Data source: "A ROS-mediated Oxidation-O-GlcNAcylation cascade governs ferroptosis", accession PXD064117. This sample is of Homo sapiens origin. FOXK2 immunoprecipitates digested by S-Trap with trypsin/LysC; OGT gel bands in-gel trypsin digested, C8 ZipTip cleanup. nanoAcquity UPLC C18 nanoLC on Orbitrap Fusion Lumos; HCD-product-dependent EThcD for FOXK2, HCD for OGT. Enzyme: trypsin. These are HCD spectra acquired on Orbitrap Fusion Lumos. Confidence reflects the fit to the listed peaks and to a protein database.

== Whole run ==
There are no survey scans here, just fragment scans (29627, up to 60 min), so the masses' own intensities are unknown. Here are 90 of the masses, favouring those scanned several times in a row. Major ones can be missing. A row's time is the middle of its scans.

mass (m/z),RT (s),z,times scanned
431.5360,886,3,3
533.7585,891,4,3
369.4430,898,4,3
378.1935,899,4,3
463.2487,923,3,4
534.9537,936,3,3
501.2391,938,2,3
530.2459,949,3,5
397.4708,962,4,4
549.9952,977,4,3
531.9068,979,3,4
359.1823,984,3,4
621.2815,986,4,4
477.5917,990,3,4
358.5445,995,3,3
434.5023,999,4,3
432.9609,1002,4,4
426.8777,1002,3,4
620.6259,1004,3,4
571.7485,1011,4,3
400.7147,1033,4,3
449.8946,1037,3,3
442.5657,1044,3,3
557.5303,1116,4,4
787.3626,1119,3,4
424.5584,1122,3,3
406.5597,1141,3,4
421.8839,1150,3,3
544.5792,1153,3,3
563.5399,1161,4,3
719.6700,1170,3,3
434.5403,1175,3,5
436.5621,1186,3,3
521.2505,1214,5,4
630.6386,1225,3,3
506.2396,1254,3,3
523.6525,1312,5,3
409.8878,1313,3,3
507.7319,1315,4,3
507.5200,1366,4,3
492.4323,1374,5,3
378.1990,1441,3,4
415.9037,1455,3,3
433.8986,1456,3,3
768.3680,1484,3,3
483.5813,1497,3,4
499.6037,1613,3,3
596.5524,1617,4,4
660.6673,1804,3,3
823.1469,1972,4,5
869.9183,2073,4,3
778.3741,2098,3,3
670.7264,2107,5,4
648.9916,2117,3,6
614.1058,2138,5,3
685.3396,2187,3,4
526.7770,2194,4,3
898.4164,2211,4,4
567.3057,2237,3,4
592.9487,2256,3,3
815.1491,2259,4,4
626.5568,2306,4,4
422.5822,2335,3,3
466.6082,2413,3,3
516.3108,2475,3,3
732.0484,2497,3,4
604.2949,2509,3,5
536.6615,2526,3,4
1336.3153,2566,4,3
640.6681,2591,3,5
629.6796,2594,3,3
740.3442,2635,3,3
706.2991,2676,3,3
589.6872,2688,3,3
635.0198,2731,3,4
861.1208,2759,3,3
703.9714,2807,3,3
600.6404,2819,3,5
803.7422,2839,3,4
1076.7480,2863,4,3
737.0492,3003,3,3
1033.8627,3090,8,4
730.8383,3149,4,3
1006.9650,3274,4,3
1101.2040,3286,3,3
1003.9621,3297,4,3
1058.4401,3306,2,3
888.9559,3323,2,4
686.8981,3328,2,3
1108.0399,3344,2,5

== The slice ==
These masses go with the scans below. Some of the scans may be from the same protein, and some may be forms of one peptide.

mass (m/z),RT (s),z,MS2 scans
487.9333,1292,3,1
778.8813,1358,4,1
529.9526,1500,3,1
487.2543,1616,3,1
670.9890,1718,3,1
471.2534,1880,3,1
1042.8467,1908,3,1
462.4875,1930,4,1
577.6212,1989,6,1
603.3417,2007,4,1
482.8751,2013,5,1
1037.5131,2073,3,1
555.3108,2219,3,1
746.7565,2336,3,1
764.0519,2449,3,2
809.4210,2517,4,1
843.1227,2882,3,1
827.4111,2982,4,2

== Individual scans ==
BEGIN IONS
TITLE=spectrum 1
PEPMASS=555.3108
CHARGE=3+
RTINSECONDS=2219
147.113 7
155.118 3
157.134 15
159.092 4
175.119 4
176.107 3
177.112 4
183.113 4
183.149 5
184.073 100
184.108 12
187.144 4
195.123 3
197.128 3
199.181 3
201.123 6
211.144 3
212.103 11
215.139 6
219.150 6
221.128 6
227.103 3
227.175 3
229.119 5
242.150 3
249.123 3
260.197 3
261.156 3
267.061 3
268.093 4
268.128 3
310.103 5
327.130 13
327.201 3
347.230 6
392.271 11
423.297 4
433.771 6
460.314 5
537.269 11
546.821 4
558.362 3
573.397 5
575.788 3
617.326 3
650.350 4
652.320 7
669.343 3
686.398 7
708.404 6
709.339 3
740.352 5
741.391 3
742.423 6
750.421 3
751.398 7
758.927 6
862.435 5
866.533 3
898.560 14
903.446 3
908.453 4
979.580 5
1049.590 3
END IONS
Candidate: FTARPLVQTIFEGGK (confidence 0.99)
Source protein: Kinesin-like protein KIF2C (KIF2C, Q99661)
Fragment annotation: y(1) at 147.113, a(2) at 221.128, b(2) at 249.123, y(3) at 261.156, y(5) at 537.269, y(6) at 650.350, b(6) at 686.398, y(13)++ at 708.404, y(14)-NH3++ at 750.421, y(7) at 751.398, y(14)++ at 758.927, y(8)-NH3 at 862.435

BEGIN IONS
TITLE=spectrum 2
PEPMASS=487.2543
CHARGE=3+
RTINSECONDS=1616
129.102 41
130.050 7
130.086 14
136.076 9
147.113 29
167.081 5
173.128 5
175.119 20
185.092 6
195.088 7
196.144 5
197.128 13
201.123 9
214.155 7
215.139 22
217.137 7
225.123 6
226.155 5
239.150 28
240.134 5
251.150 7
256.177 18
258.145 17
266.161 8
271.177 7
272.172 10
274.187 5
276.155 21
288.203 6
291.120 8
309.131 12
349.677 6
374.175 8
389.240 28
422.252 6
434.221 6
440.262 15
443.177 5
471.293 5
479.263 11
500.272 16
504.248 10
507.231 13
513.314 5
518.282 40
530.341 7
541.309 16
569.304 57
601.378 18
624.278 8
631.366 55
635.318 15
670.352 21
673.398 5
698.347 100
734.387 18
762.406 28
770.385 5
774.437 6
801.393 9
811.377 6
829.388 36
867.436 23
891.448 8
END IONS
Candidate: VRPSEEMLELEK (confidence 0.99)
Source protein: PALM2-AKAP2 fusion protein (PALM2AKAP2, Q9Y2D5)
Fragment annotation: y(1)-H2O at 129.102, y(1)-NH3 at 130.086, y(1) at 147.113, internal PS-H2O at 167.081, internal PS at 185.092, b(2)-NH3 at 239.150, b(2) at 256.177, y(2)-H2O at 258.145, y(2) at 276.155, b(6)++ at 349.677, internal EML at 374.175, y(3) at 389.240, b(4)-H2O at 422.252, b(4) at 440.262, internal PSEE at 443.177, y(4)-H2O at 500.272, y(4) at 518.282, a(5) at 541.309, b(5) at 569.304, y(5) at 631.366, a(6) at 670.352, b(6) at 698.347, y(6) at 762.406, a(7) at 801.393, b(7)-H2O at 811.377, b(7) at 829.388, y(7) at 891.448

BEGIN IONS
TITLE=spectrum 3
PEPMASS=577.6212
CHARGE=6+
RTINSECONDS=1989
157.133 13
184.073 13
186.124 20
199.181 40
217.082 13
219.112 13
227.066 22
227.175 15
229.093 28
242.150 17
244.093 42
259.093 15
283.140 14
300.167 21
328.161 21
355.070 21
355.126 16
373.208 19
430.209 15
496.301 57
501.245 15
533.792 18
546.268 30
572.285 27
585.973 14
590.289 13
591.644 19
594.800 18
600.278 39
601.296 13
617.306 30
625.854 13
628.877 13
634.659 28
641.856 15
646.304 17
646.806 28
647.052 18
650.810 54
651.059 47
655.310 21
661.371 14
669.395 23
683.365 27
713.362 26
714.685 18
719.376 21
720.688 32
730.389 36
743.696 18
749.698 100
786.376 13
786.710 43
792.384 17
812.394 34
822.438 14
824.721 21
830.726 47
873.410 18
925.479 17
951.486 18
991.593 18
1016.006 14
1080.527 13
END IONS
Candidate: GGNVFAALIQDQSEEEEEEEKHPPKPAKPEK (confidence 0.99)
Source protein: ATP-binding cassette sub-family F member 1 (ABCF1, Q8NE71)
Fragment annotation: internal LI-CO at 199.181, internal SE at 217.082, internal FA at 219.112, internal LI at 227.175, b(3) at 229.093, y(4)-H2O++ at 242.150, internal QD at 244.093, internal EE at 259.093, a(4) at 300.167, b(4) at 328.161, y(3) at 373.208, y(9)++ at 496.301, b(6) at 546.268, y(15)+++ at 591.644, b(7)-NH3 at 600.278, b(7) at 617.306, y(11)++ at 628.877, y(16)+++ at 634.659, y(6) at 669.395, b(8)-NH3 at 713.362, y(18)+++ at 720.688, b(8) at 730.389, y(19)+++ at 749.698, y(20)+++ at 792.384, y(14)++ at 822.438, y(21)+++ at 830.726, y(22)+++ at 873.410, y(16)++ at 951.486, y(9) at 991.593, y(17)++ at 1016.006, y(18)++ at 1080.527

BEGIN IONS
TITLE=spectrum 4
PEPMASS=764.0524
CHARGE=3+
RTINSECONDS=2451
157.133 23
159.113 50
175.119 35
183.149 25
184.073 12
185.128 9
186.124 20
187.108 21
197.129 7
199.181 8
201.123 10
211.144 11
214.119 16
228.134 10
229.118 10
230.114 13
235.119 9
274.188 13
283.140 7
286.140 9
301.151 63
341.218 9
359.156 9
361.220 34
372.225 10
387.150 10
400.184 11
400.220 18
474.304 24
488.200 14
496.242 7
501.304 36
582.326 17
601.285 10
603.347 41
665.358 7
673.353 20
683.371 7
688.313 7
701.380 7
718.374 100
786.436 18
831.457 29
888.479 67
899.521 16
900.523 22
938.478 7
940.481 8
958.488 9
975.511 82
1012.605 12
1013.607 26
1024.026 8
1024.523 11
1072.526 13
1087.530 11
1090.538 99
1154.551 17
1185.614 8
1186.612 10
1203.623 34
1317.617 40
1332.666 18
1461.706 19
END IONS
Candidate: SVNVSLTQEELDSGLDELSVR (confidence 0.99)
Source protein: PALM2-AKAP2 fusion protein (PALM2AKAP2, Q9Y2D5)
Fragment annotation: a(2) at 159.113, y(1) at 175.119, internal VN-CO at 186.124, b(2) at 187.108, internal SL at 201.123, internal VN at 214.119, internal LD at 229.118, internal TQ at 230.114, y(2) at 274.188, b(3)-H2O at 283.140, internal GLD at 286.140, b(3) at 301.151, internal TQE at 359.156, y(3) at 361.220, a(4) at 372.225, internal QEE at 387.150, b(4) at 400.220, y(4) at 474.304, internal TQEE at 488.200, b(6)-H2O at 582.326, y(5) at 603.347, b(7)-H2O at 683.371, b(7) at 701.380, y(6) at 718.374, y(7) at 831.457, y(8) at 888.479, b(9)-H2O at 940.481, b(9) at 958.488, y(9) at 975.511, y(10)-H2O at 1072.526, b(10) at 1087.530, y(10) at 1090.538, y(11)-H2O at 1185.614, y(11)-H2O iso1 at 1186.612, y(11) at 1203.623, y(12) at 1332.666, y(13) at 1461.706

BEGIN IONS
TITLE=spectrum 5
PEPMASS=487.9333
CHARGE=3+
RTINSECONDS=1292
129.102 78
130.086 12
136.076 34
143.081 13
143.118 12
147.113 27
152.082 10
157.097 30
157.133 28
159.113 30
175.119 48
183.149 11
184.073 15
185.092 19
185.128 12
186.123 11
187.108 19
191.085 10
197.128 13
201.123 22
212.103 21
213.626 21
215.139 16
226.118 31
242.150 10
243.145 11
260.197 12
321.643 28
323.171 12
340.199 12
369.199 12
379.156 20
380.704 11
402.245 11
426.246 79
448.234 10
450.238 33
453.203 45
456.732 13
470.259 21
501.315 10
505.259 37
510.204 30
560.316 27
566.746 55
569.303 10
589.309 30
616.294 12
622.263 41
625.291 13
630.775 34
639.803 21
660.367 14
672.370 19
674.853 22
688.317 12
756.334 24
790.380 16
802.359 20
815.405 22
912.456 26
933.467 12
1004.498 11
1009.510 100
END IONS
Candidate: IPNKPPPEYPGPR (confidence 0.99)
Source protein: Tyrosine-protein phosphatase non-receptor type 14 (PTPN14, Q15678)
Fragment annotation: Y immonium at 136.076, y(1) at 175.119, a(2) at 183.149, y(4)++ at 213.626, internal PNK at 340.199, y(4) at 426.246, y(12)+++ at 450.238, y(8)++ at 456.732, y(9)++ at 505.259, y(10)++ at 569.303, y(5) at 589.309, y(12)++ at 674.853, y(7) at 815.405, y(8) at 912.456, y(9) at 1009.510

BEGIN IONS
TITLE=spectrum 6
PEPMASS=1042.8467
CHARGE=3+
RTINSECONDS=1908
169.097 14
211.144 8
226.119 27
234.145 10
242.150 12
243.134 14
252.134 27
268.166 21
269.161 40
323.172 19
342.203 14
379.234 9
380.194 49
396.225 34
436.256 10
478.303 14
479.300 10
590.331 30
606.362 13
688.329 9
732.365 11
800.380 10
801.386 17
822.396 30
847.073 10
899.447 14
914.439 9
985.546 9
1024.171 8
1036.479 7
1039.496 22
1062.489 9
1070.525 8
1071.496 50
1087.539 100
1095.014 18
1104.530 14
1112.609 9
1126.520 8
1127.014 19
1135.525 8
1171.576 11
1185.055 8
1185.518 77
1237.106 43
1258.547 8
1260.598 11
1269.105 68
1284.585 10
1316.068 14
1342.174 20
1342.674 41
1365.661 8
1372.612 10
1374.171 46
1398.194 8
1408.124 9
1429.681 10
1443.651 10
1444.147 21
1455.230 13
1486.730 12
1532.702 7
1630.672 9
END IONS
Candidate: GPPQPLPAVQPSGPINM[Oxidation]EETRPEGSYFSK (confidence 0.90)
Source protein: PALM2-AKAP2 fusion protein (PALM2AKAP2, Q9Y2D5)
Fragment annotation: y(2) at 234.145, b(3) at 252.134, internal PAV at 268.166, internal PPQ at 323.172, internal PLPA at 379.234, b(4) at 380.194, internal PAVQ at 396.225, internal PQPL at 436.256, internal PLPAV at 478.303, b(6) at 590.331, internal PLPAVQ at 606.362, y(6) at 688.329, b(10) at 985.546, y(19)-CH4SO++ at 1039.496, y(19)-H2O++ at 1062.489, y(9) at 1070.525, y(19)++ at 1071.496, y(20)-H2O++ at 1126.520, y(20)-NH3++ at 1127.014, y(20)++ at 1135.525, y(10) at 1171.576, y(21)++ at 1185.055, y(23)-CH4SO++ at 1237.106, y(23)-NH3++ at 1260.598, y(23)++ at 1269.105, y(25)-CH4SO++ at 1342.174, y(25)-CH4SO++ iso1 at 1342.674, y(25)-NH3++ at 1365.661, y(25)++ at 1374.171, y(27)++ at 1486.730

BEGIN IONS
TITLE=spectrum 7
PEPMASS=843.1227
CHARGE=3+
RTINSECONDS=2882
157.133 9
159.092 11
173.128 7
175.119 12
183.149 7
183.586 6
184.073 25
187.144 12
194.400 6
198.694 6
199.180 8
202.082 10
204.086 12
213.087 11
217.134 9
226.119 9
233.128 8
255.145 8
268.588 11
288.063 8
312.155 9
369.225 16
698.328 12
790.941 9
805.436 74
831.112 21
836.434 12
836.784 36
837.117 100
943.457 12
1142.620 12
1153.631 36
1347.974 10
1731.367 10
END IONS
Candidate: unassigned

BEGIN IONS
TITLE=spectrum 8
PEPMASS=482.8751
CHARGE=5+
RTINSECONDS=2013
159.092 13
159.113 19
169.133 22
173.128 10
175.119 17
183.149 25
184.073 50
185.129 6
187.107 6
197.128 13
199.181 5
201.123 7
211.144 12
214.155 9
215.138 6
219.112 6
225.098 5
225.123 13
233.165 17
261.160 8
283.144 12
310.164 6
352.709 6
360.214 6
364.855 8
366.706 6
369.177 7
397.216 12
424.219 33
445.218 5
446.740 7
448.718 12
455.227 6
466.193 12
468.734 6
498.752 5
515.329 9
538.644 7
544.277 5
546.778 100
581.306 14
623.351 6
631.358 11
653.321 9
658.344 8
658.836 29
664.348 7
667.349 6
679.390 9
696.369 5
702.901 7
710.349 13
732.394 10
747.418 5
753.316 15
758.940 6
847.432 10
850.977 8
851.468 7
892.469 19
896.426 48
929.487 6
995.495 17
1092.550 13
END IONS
Candidate: FLAAVAHSPLAAQLKPM[Oxidation]TPFKR (confidence 0.90)
Source protein: Helicase MOV-10 (MOV10, Q9HCE1)
Fragment annotation: y(1) at 175.119, a(2) at 233.165, b(2) at 261.160, y(7)++ at 446.740, y(14)+++ at 538.644, y(10)++ at 631.358, y(13)++ at 758.940, y(15)++ at 850.977, y(7) at 892.469
Likely interfering peptide: LQLPVWEYKDR/3 at m/z 482.93, with y(4) at 581.306, y(5) at 710.349, y(6) at 896.426, y(7) at 995.495, y(8) at 1092.550

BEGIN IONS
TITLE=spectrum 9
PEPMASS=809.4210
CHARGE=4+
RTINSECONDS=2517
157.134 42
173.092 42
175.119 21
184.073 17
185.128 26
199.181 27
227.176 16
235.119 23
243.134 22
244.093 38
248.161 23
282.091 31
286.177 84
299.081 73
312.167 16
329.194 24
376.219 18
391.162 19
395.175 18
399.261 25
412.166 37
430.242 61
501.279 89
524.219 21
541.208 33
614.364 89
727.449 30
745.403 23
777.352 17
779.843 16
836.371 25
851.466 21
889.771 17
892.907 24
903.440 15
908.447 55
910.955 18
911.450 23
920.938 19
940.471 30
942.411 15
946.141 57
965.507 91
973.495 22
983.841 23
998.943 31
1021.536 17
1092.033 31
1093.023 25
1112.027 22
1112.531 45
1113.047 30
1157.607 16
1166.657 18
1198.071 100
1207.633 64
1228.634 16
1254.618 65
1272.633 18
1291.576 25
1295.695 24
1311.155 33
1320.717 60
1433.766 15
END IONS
Candidate: TALILGGDRMEDQFAALHENPDIIIATPGR (confidence 0.99)
Source protein: ATP-dependent RNA helicase DDX54 (DDX54, Q8TDD1)
Fragment annotation: internal AL-CO at 157.134, b(2) at 173.092, y(1) at 175.119, internal AL at 185.128, internal LI-CO at 199.181, internal LI at 227.176, internal DQ at 244.093, b(3) at 286.177, y(3)-NH3 at 312.167, y(3) at 329.194, internal DQF at 391.162, b(4) at 399.261, y(4) at 430.242, y(5) at 501.279, y(6) at 614.364, y(7) at 727.449, y(25)+++ at 908.447, y(26)+++ at 946.141, y(27)+++ at 983.841, y(28)+++ at 1021.536, b(20)++ at 1092.033, b(11) at 1157.607, y(11) at 1166.657, b(22)++ at 1198.071, b(23)++ at 1254.618, b(12) at 1272.633, y(12) at 1295.695, b(24)++ at 1311.155

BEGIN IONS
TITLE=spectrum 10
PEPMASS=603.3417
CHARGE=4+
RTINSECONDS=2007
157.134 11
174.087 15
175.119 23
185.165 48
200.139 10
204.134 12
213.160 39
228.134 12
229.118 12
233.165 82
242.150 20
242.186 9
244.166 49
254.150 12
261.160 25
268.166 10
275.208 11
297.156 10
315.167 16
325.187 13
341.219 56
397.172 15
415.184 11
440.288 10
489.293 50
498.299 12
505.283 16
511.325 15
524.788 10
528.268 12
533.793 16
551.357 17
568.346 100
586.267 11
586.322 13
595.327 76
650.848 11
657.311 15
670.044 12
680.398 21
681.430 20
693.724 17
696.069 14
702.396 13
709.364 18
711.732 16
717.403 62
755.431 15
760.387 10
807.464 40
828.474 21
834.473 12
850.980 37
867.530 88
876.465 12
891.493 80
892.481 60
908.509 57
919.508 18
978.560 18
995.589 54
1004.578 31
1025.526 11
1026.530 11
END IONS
The same neutral mass as scan 8, at another charge and at about the same time. The peaks in common include that scan's b(2), y(1) and y(15)++.
Candidate: FLAAVAHSPLAAQLKPM[Oxidation]TPFKR (confidence 0.90)
Source protein: Helicase MOV-10 (MOV10, Q9HCE1)
Fragment annotation: y(1) at 175.119, a(2) at 233.165, internal AAV at 242.150, b(2) at 261.160, y(18)+++ at 670.044, y(19)+++ at 693.724, y(12)++ at 702.396, y(20)+++ at 717.403, y(14)++ at 807.464, y(7)-CH4SO at 828.474, y(15)++ at 850.980, y(16)++ at 919.508

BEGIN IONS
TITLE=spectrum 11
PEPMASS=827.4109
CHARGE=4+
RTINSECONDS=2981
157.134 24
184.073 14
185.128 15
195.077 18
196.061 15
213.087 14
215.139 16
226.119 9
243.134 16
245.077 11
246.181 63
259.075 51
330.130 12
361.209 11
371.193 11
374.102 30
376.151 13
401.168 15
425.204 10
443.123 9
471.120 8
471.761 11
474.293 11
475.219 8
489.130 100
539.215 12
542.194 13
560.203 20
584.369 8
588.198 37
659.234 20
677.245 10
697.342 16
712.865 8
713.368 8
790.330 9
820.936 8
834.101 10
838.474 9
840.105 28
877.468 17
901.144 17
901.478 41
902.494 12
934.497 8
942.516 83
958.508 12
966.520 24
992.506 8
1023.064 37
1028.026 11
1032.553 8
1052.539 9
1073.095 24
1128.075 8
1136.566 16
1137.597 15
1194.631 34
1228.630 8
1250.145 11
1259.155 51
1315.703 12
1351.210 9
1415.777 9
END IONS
Candidate: EM[Oxidation]DDVAIEDEVLEQLFKDTKPELEIDVK (confidence 0.90)
Source protein: Nibrin (NBN, O60934)
Fragment annotation: internal AI-CO at 157.134, internal AI at 185.128, b(2)-CH4SO at 213.087, internal IE-CO at 215.139, internal IE at 243.134, internal ED at 245.077, y(2) at 246.181, b(2)-H2O at 259.075, internal DDV at 330.130, y(3) at 361.209, internal LEQ at 371.193, b(3)-H2O at 374.102, internal DDVA at 401.168, y(8)++ at 471.761, y(4) at 474.293, b(4)-H2O at 489.130, b(5)-H2O at 588.198, b(6)-H2O at 659.234, b(6) at 677.245, internal PELEID at 697.342, b(7) at 790.330, y(22)+++ at 877.468, y(23)+++ at 901.144, y(23)+++ iso1 at 901.478, y(8) at 942.516, y(16)++ at 966.520, y(17)++ at 1023.064, y(20)++ at 1194.631, y(21)-H2O++ at 1250.145, y(21)++ at 1259.155, y(22)++ at 1315.703, y(23)++ at 1351.210

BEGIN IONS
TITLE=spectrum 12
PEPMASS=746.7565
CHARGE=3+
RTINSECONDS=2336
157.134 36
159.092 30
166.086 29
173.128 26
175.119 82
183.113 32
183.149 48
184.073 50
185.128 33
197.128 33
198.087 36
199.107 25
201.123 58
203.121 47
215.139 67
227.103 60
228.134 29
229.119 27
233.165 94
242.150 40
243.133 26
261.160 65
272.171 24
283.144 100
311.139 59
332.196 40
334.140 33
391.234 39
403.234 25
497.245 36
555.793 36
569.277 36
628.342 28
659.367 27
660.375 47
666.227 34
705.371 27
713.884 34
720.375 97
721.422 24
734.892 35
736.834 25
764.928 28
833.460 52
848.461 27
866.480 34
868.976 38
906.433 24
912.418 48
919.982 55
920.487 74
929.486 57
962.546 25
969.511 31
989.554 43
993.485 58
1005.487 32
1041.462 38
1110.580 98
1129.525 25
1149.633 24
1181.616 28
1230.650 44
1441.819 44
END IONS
Against scan 10, the neutral mass is about 172.09 Da lighter. The peaks in common include that scan's b(2). Moved by the same mass, divided by the ion's charge: that scan's y(14)++ to 721.422 (y(13)++ here), y(15)++ to 764.928 (y(14)++ here), y(16)++ to 833.460 (y(15)++ here).
Candidate: FLAAVAHSPLAAQLKPMTPFK (confidence 0.99)
Source protein: Helicase MOV-10 (MOV10, Q9HCE1)
Fragment annotation: a(2) at 233.165, internal AAV at 242.150, b(2) at 261.160, b(3) at 332.196, y(3) at 391.234, b(4) at 403.234, y(6) at 720.375, y(13)++ at 721.422, y(14)++ at 764.928, y(15)++ at 833.460, y(7) at 848.461, y(16)++ at 868.976, y(19)++ at 989.554, b(12) at 1149.633, y(13) at 1441.819

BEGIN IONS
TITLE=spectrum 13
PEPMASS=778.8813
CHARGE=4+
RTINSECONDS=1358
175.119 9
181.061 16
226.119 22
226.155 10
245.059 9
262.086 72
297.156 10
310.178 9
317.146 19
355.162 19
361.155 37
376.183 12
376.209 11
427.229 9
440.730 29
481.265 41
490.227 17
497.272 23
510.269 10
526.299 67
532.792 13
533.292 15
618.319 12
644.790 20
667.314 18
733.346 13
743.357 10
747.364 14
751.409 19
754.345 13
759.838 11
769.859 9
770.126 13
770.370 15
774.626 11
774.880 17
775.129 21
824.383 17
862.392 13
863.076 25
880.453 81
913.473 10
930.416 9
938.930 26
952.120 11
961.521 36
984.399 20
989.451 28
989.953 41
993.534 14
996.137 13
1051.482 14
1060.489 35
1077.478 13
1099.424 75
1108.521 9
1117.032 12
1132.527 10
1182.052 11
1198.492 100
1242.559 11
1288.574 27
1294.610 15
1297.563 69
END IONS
Candidate: KPNSVPQELAATTEKTEPNSQEDKNDGGK (confidence 0.99)
Source protein: LIM and calponin homology domains-containing protein 1 (LIMCH1, Q9UPQ0)
Fragment annotation: internal PQ at 226.119, b(2) at 226.155, internal PQE at 355.162, y(4) at 376.183, b(7)++ at 376.209, b(4) at 427.229, b(8)++ at 440.730, y(5) at 490.227, b(9)++ at 497.272, b(5) at 526.299, b(10)++ at 532.792, b(10)++ iso1 at 533.292, y(6) at 618.319, y(12)++ at 644.790, y(7) at 733.346, b(7) at 751.409, y(14)++ at 759.838, prec-NH3++++ at 774.626, prec-NH3++++ iso1 at 774.880, prec-NH3++++ iso2 at 775.129, y(8) at 862.392, y(24)+++ at 863.076, b(8) at 880.453, y(17)-NH3++ at 930.416, y(17)++ at 938.930, y(18)++ at 989.451, y(18)++ iso1 at 989.953, b(9) at 993.534, y(20)-H2O++ at 1051.482, y(20)++ at 1060.489, y(10) at 1077.478, y(21)-NH3++ at 1108.521, y(21)++ at 1117.032, y(12) at 1288.574

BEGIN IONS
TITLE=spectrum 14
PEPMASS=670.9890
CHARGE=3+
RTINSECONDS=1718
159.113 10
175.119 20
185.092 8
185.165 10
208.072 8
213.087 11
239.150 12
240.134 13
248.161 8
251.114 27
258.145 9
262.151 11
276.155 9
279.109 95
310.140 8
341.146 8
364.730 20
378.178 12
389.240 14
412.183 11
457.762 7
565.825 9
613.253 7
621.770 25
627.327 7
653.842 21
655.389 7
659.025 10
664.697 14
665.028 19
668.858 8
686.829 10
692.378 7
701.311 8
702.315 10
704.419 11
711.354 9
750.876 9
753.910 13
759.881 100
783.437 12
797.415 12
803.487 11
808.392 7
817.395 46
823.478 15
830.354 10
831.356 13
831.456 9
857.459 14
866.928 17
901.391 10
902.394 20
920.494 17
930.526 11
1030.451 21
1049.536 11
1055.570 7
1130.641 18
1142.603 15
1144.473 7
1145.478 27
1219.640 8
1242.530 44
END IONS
Candidate: unknown

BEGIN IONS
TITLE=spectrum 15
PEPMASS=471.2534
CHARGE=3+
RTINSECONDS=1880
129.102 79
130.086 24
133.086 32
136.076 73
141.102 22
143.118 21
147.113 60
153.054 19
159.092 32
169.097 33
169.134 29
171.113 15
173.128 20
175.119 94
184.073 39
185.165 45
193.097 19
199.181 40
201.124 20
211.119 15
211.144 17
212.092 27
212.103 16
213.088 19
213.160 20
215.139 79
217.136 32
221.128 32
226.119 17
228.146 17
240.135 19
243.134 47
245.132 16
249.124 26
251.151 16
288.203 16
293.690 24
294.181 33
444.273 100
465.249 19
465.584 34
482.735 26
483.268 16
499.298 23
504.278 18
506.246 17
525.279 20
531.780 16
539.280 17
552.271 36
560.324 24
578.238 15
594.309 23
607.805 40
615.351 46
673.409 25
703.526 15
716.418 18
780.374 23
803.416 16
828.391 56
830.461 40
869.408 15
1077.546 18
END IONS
Candidate: QAAGIPGITPTEEK (confidence 0.60); another sequence or form (confidence 0.40)
Source protein: Cytochrome P450 20A1 (CYP20A1, Q6UW02), if the peptide is right
Fragment annotation: y(1)-H2O at 129.102, y(1)-NH3 at 130.086, y(1) at 147.113, prec-H2O+++ at 465.249, prec-NH3+++ at 465.584, y(4) at 506.246

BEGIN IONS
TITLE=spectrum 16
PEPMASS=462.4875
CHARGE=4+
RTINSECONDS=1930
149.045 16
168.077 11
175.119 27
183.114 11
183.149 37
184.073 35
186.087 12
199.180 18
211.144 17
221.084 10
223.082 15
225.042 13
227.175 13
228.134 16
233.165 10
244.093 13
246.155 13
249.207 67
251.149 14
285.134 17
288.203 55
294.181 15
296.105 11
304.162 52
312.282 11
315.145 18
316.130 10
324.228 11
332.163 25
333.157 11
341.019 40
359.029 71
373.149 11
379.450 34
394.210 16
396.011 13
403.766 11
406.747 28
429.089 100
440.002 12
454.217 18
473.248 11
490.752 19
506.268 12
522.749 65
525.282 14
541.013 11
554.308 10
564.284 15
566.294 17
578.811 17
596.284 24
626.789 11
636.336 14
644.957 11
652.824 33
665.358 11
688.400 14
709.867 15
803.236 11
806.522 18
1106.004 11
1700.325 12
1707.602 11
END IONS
Candidate: QGFPIIFHGVM[Oxidation]GKDER (confidence 0.99)
Source protein: Helicase MOV-10 (MOV10, Q9HCE1)
Fragment annotation: b(2)-H2O at 168.077, y(1) at 175.119, b(2) at 186.087, y(2) at 304.162, b(3)-H2O at 315.145, b(3)-NH3 at 316.130, internal PII at 324.228, b(3) at 333.157, y(13)++++ at 379.450, y(8)++ at 454.217, y(12)+++ at 473.248, b(9)-NH3++ at 490.752, y(9)++ at 522.749, b(5)-H2O at 525.282, y(10)-CH4SO++ at 564.284, y(10)++ at 596.284, y(11)++ at 652.824

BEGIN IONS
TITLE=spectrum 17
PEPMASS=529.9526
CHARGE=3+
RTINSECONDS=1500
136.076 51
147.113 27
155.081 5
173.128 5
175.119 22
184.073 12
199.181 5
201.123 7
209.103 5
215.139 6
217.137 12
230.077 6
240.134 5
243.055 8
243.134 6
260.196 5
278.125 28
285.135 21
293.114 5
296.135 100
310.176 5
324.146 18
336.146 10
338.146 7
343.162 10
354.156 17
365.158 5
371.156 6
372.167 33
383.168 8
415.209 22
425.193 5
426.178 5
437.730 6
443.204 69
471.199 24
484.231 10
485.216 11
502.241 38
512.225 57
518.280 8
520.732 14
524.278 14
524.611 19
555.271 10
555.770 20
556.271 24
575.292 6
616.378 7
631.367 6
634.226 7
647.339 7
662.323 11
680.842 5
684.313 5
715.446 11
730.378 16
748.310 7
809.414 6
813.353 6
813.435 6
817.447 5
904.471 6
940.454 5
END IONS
Against scan 2, this peptide measures about 128.09 Da heavier. The peaks in common include scan 2's y(1), y(4) and y(5).
Candidate: KVRPSEEMLELEK (confidence 0.90)
Source protein: PALM2-AKAP2 fusion protein (PALM2AKAP2, Q9Y2D5)
Fragment annotation: y(1) at 147.113, y(8)-NH3++ at 502.241, y(4) at 518.280, prec-NH3+++ at 524.278, prec-NH3+++ iso1 at 524.611, y(5) at 631.367, y(11)++ at 680.842, y(12)++ at 730.378, b(7)-NH3 at 809.414, b(8)-NH3 at 940.454

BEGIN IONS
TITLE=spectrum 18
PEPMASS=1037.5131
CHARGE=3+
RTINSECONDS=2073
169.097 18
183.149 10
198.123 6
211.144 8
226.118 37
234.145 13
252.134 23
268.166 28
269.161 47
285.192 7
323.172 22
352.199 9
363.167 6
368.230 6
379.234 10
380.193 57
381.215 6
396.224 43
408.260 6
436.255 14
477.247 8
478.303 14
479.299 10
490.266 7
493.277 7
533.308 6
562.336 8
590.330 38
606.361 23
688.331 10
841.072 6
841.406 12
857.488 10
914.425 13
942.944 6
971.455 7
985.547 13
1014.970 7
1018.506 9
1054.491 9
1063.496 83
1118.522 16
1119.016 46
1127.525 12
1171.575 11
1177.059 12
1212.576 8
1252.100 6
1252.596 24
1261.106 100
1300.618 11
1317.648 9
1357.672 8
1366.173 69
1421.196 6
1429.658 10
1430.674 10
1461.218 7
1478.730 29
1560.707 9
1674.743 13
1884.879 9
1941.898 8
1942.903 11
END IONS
Compared with scan 6, this peptide measures about 16.00 Da lighter. Shared peaks include scan 6's b(3), b(4), b(6), b(10), y(2), y(6) and y(10). Moved by the same mass, divided by the ion's charge: scan 6's y(19)++ to 1063.496, y(20)++ to 1127.525, y(21)++ to 1177.059, y(23)++ to 1261.106, y(25)++ to 1366.173.
Candidate: GPPQPLPAVQPSGPINMEETRPEGSYFSK (confidence 0.99)
Source protein: PALM2-AKAP2 fusion protein (PALM2AKAP2, Q9Y2D5)
Fragment annotation: internal PA at 169.097, internal PL-CO at 183.149, internal PQ-CO at 198.123, internal PL at 211.144, internal PQ at 226.118, y(2) at 234.145, b(3) at 252.134, internal PAV at 268.166, internal PPQ at 323.172, a(4) at 352.199, b(4)-NH3 at 363.167, internal PLPA at 379.234, b(4) at 380.193, y(3) at 381.215, internal PAVQ at 396.224, internal PQPL at 436.255, b(5) at 477.247, internal PLPAV at 478.303, internal PAVQP at 493.277, internal PPQPL at 533.308, a(6) at 562.336, b(6) at 590.330, internal PLPAVQ at 606.361, y(6) at 688.331, b(9) at 857.488, y(8) at 914.425, y(16)++ at 942.944, y(17)++ at 971.455, b(10) at 985.547, y(18)++ at 1014.970, y(28)+++ at 1018.506, y(19)-H2O++ at 1054.491, y(19)++ at 1063.496, y(20)-H2O++ at 1118.522, y(20)-NH3++ at 1119.016, y(20)++ at 1127.525, y(10) at 1171.575, y(21)++ at 1177.059, y(22)++ at 1212.576, y(23)-H2O++ at 1252.100, y(23)-NH3++ at 1252.596, y(23)++ at 1261.106, y(11) at 1300.618, y(24)++ at 1317.648, y(25)-NH3++ at 1357.672, y(25)++ at 1366.173, y(26)-H2O++ at 1421.196, y(12) at 1429.658, b(27)-NH3++ at 1430.674, y(27)++ at 1478.730, y(13) at 1560.707, y(14) at 1674.743, y(16) at 1884.879, y(17) at 1941.898, y(17) iso1 at 1942.903

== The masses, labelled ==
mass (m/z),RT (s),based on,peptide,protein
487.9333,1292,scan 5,IPNKPPPEYPGPR,PTPN14
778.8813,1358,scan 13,KPNSVPQELAATTEKTEPNSQEDKNDGGK,LIMCH1
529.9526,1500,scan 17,KVRPSEEMLELEK,PALM2AKAP2
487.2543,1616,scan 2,VRPSEEMLELEK,PALM2AKAP2
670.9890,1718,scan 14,unknown,-
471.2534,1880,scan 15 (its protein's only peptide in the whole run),QAAGIPGITPTEEK (uncertain),"CYP20A1, if the peptide is right (rests on one peptide)"
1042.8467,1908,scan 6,GPPQPLPAVQPSGPINM[Oxidation]EETRPEGSYFSK,PALM2AKAP2
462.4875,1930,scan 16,QGFPIIFHGVM[Oxidation]GKDER,MOV10
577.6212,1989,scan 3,GGNVFAALIQDQSEEEEEEEKHPPKPAKPEK,ABCF1
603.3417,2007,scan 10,FLAAVAHSPLAAQLKPM[Oxidation]TPFKR,MOV10
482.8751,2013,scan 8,FLAAVAHSPLAAQLKPM[Oxidation]TPFKR,MOV10
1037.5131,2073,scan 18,GPPQPLPAVQPSGPINMEETRPEGSYFSK,PALM2AKAP2
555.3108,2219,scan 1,FTARPLVQTIFEGGK,KIF2C
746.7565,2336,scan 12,FLAAVAHSPLAAQLKPMTPFK,MOV10
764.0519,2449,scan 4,SVNVSLTQEELDSGLDELSVR,PALM2AKAP2
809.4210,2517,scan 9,TALILGGDRMEDQFAALHENPDIIIATPGR,DDX54
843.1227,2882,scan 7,unknown,-
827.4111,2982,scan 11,EM[Oxidation]DDVAIEDEVLEQLFKDTKPELEIDVK,NBN

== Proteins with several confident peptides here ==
- Scans 2, 4, 6, 17 and 18: 4 peptides of PALM2-AKAP2 fusion protein (PALM2AKAP2, Q9Y2D5). These scans cover residues 439-451, 692-712 and 886-914 of its 1103 residues.
- Scans 8, 10, 12 and 16: 3 peptides of Helicase MOV-10 (MOV10, Q9HCE1). These scans cover residues 237-258 and 772-787 of its 1003 residues.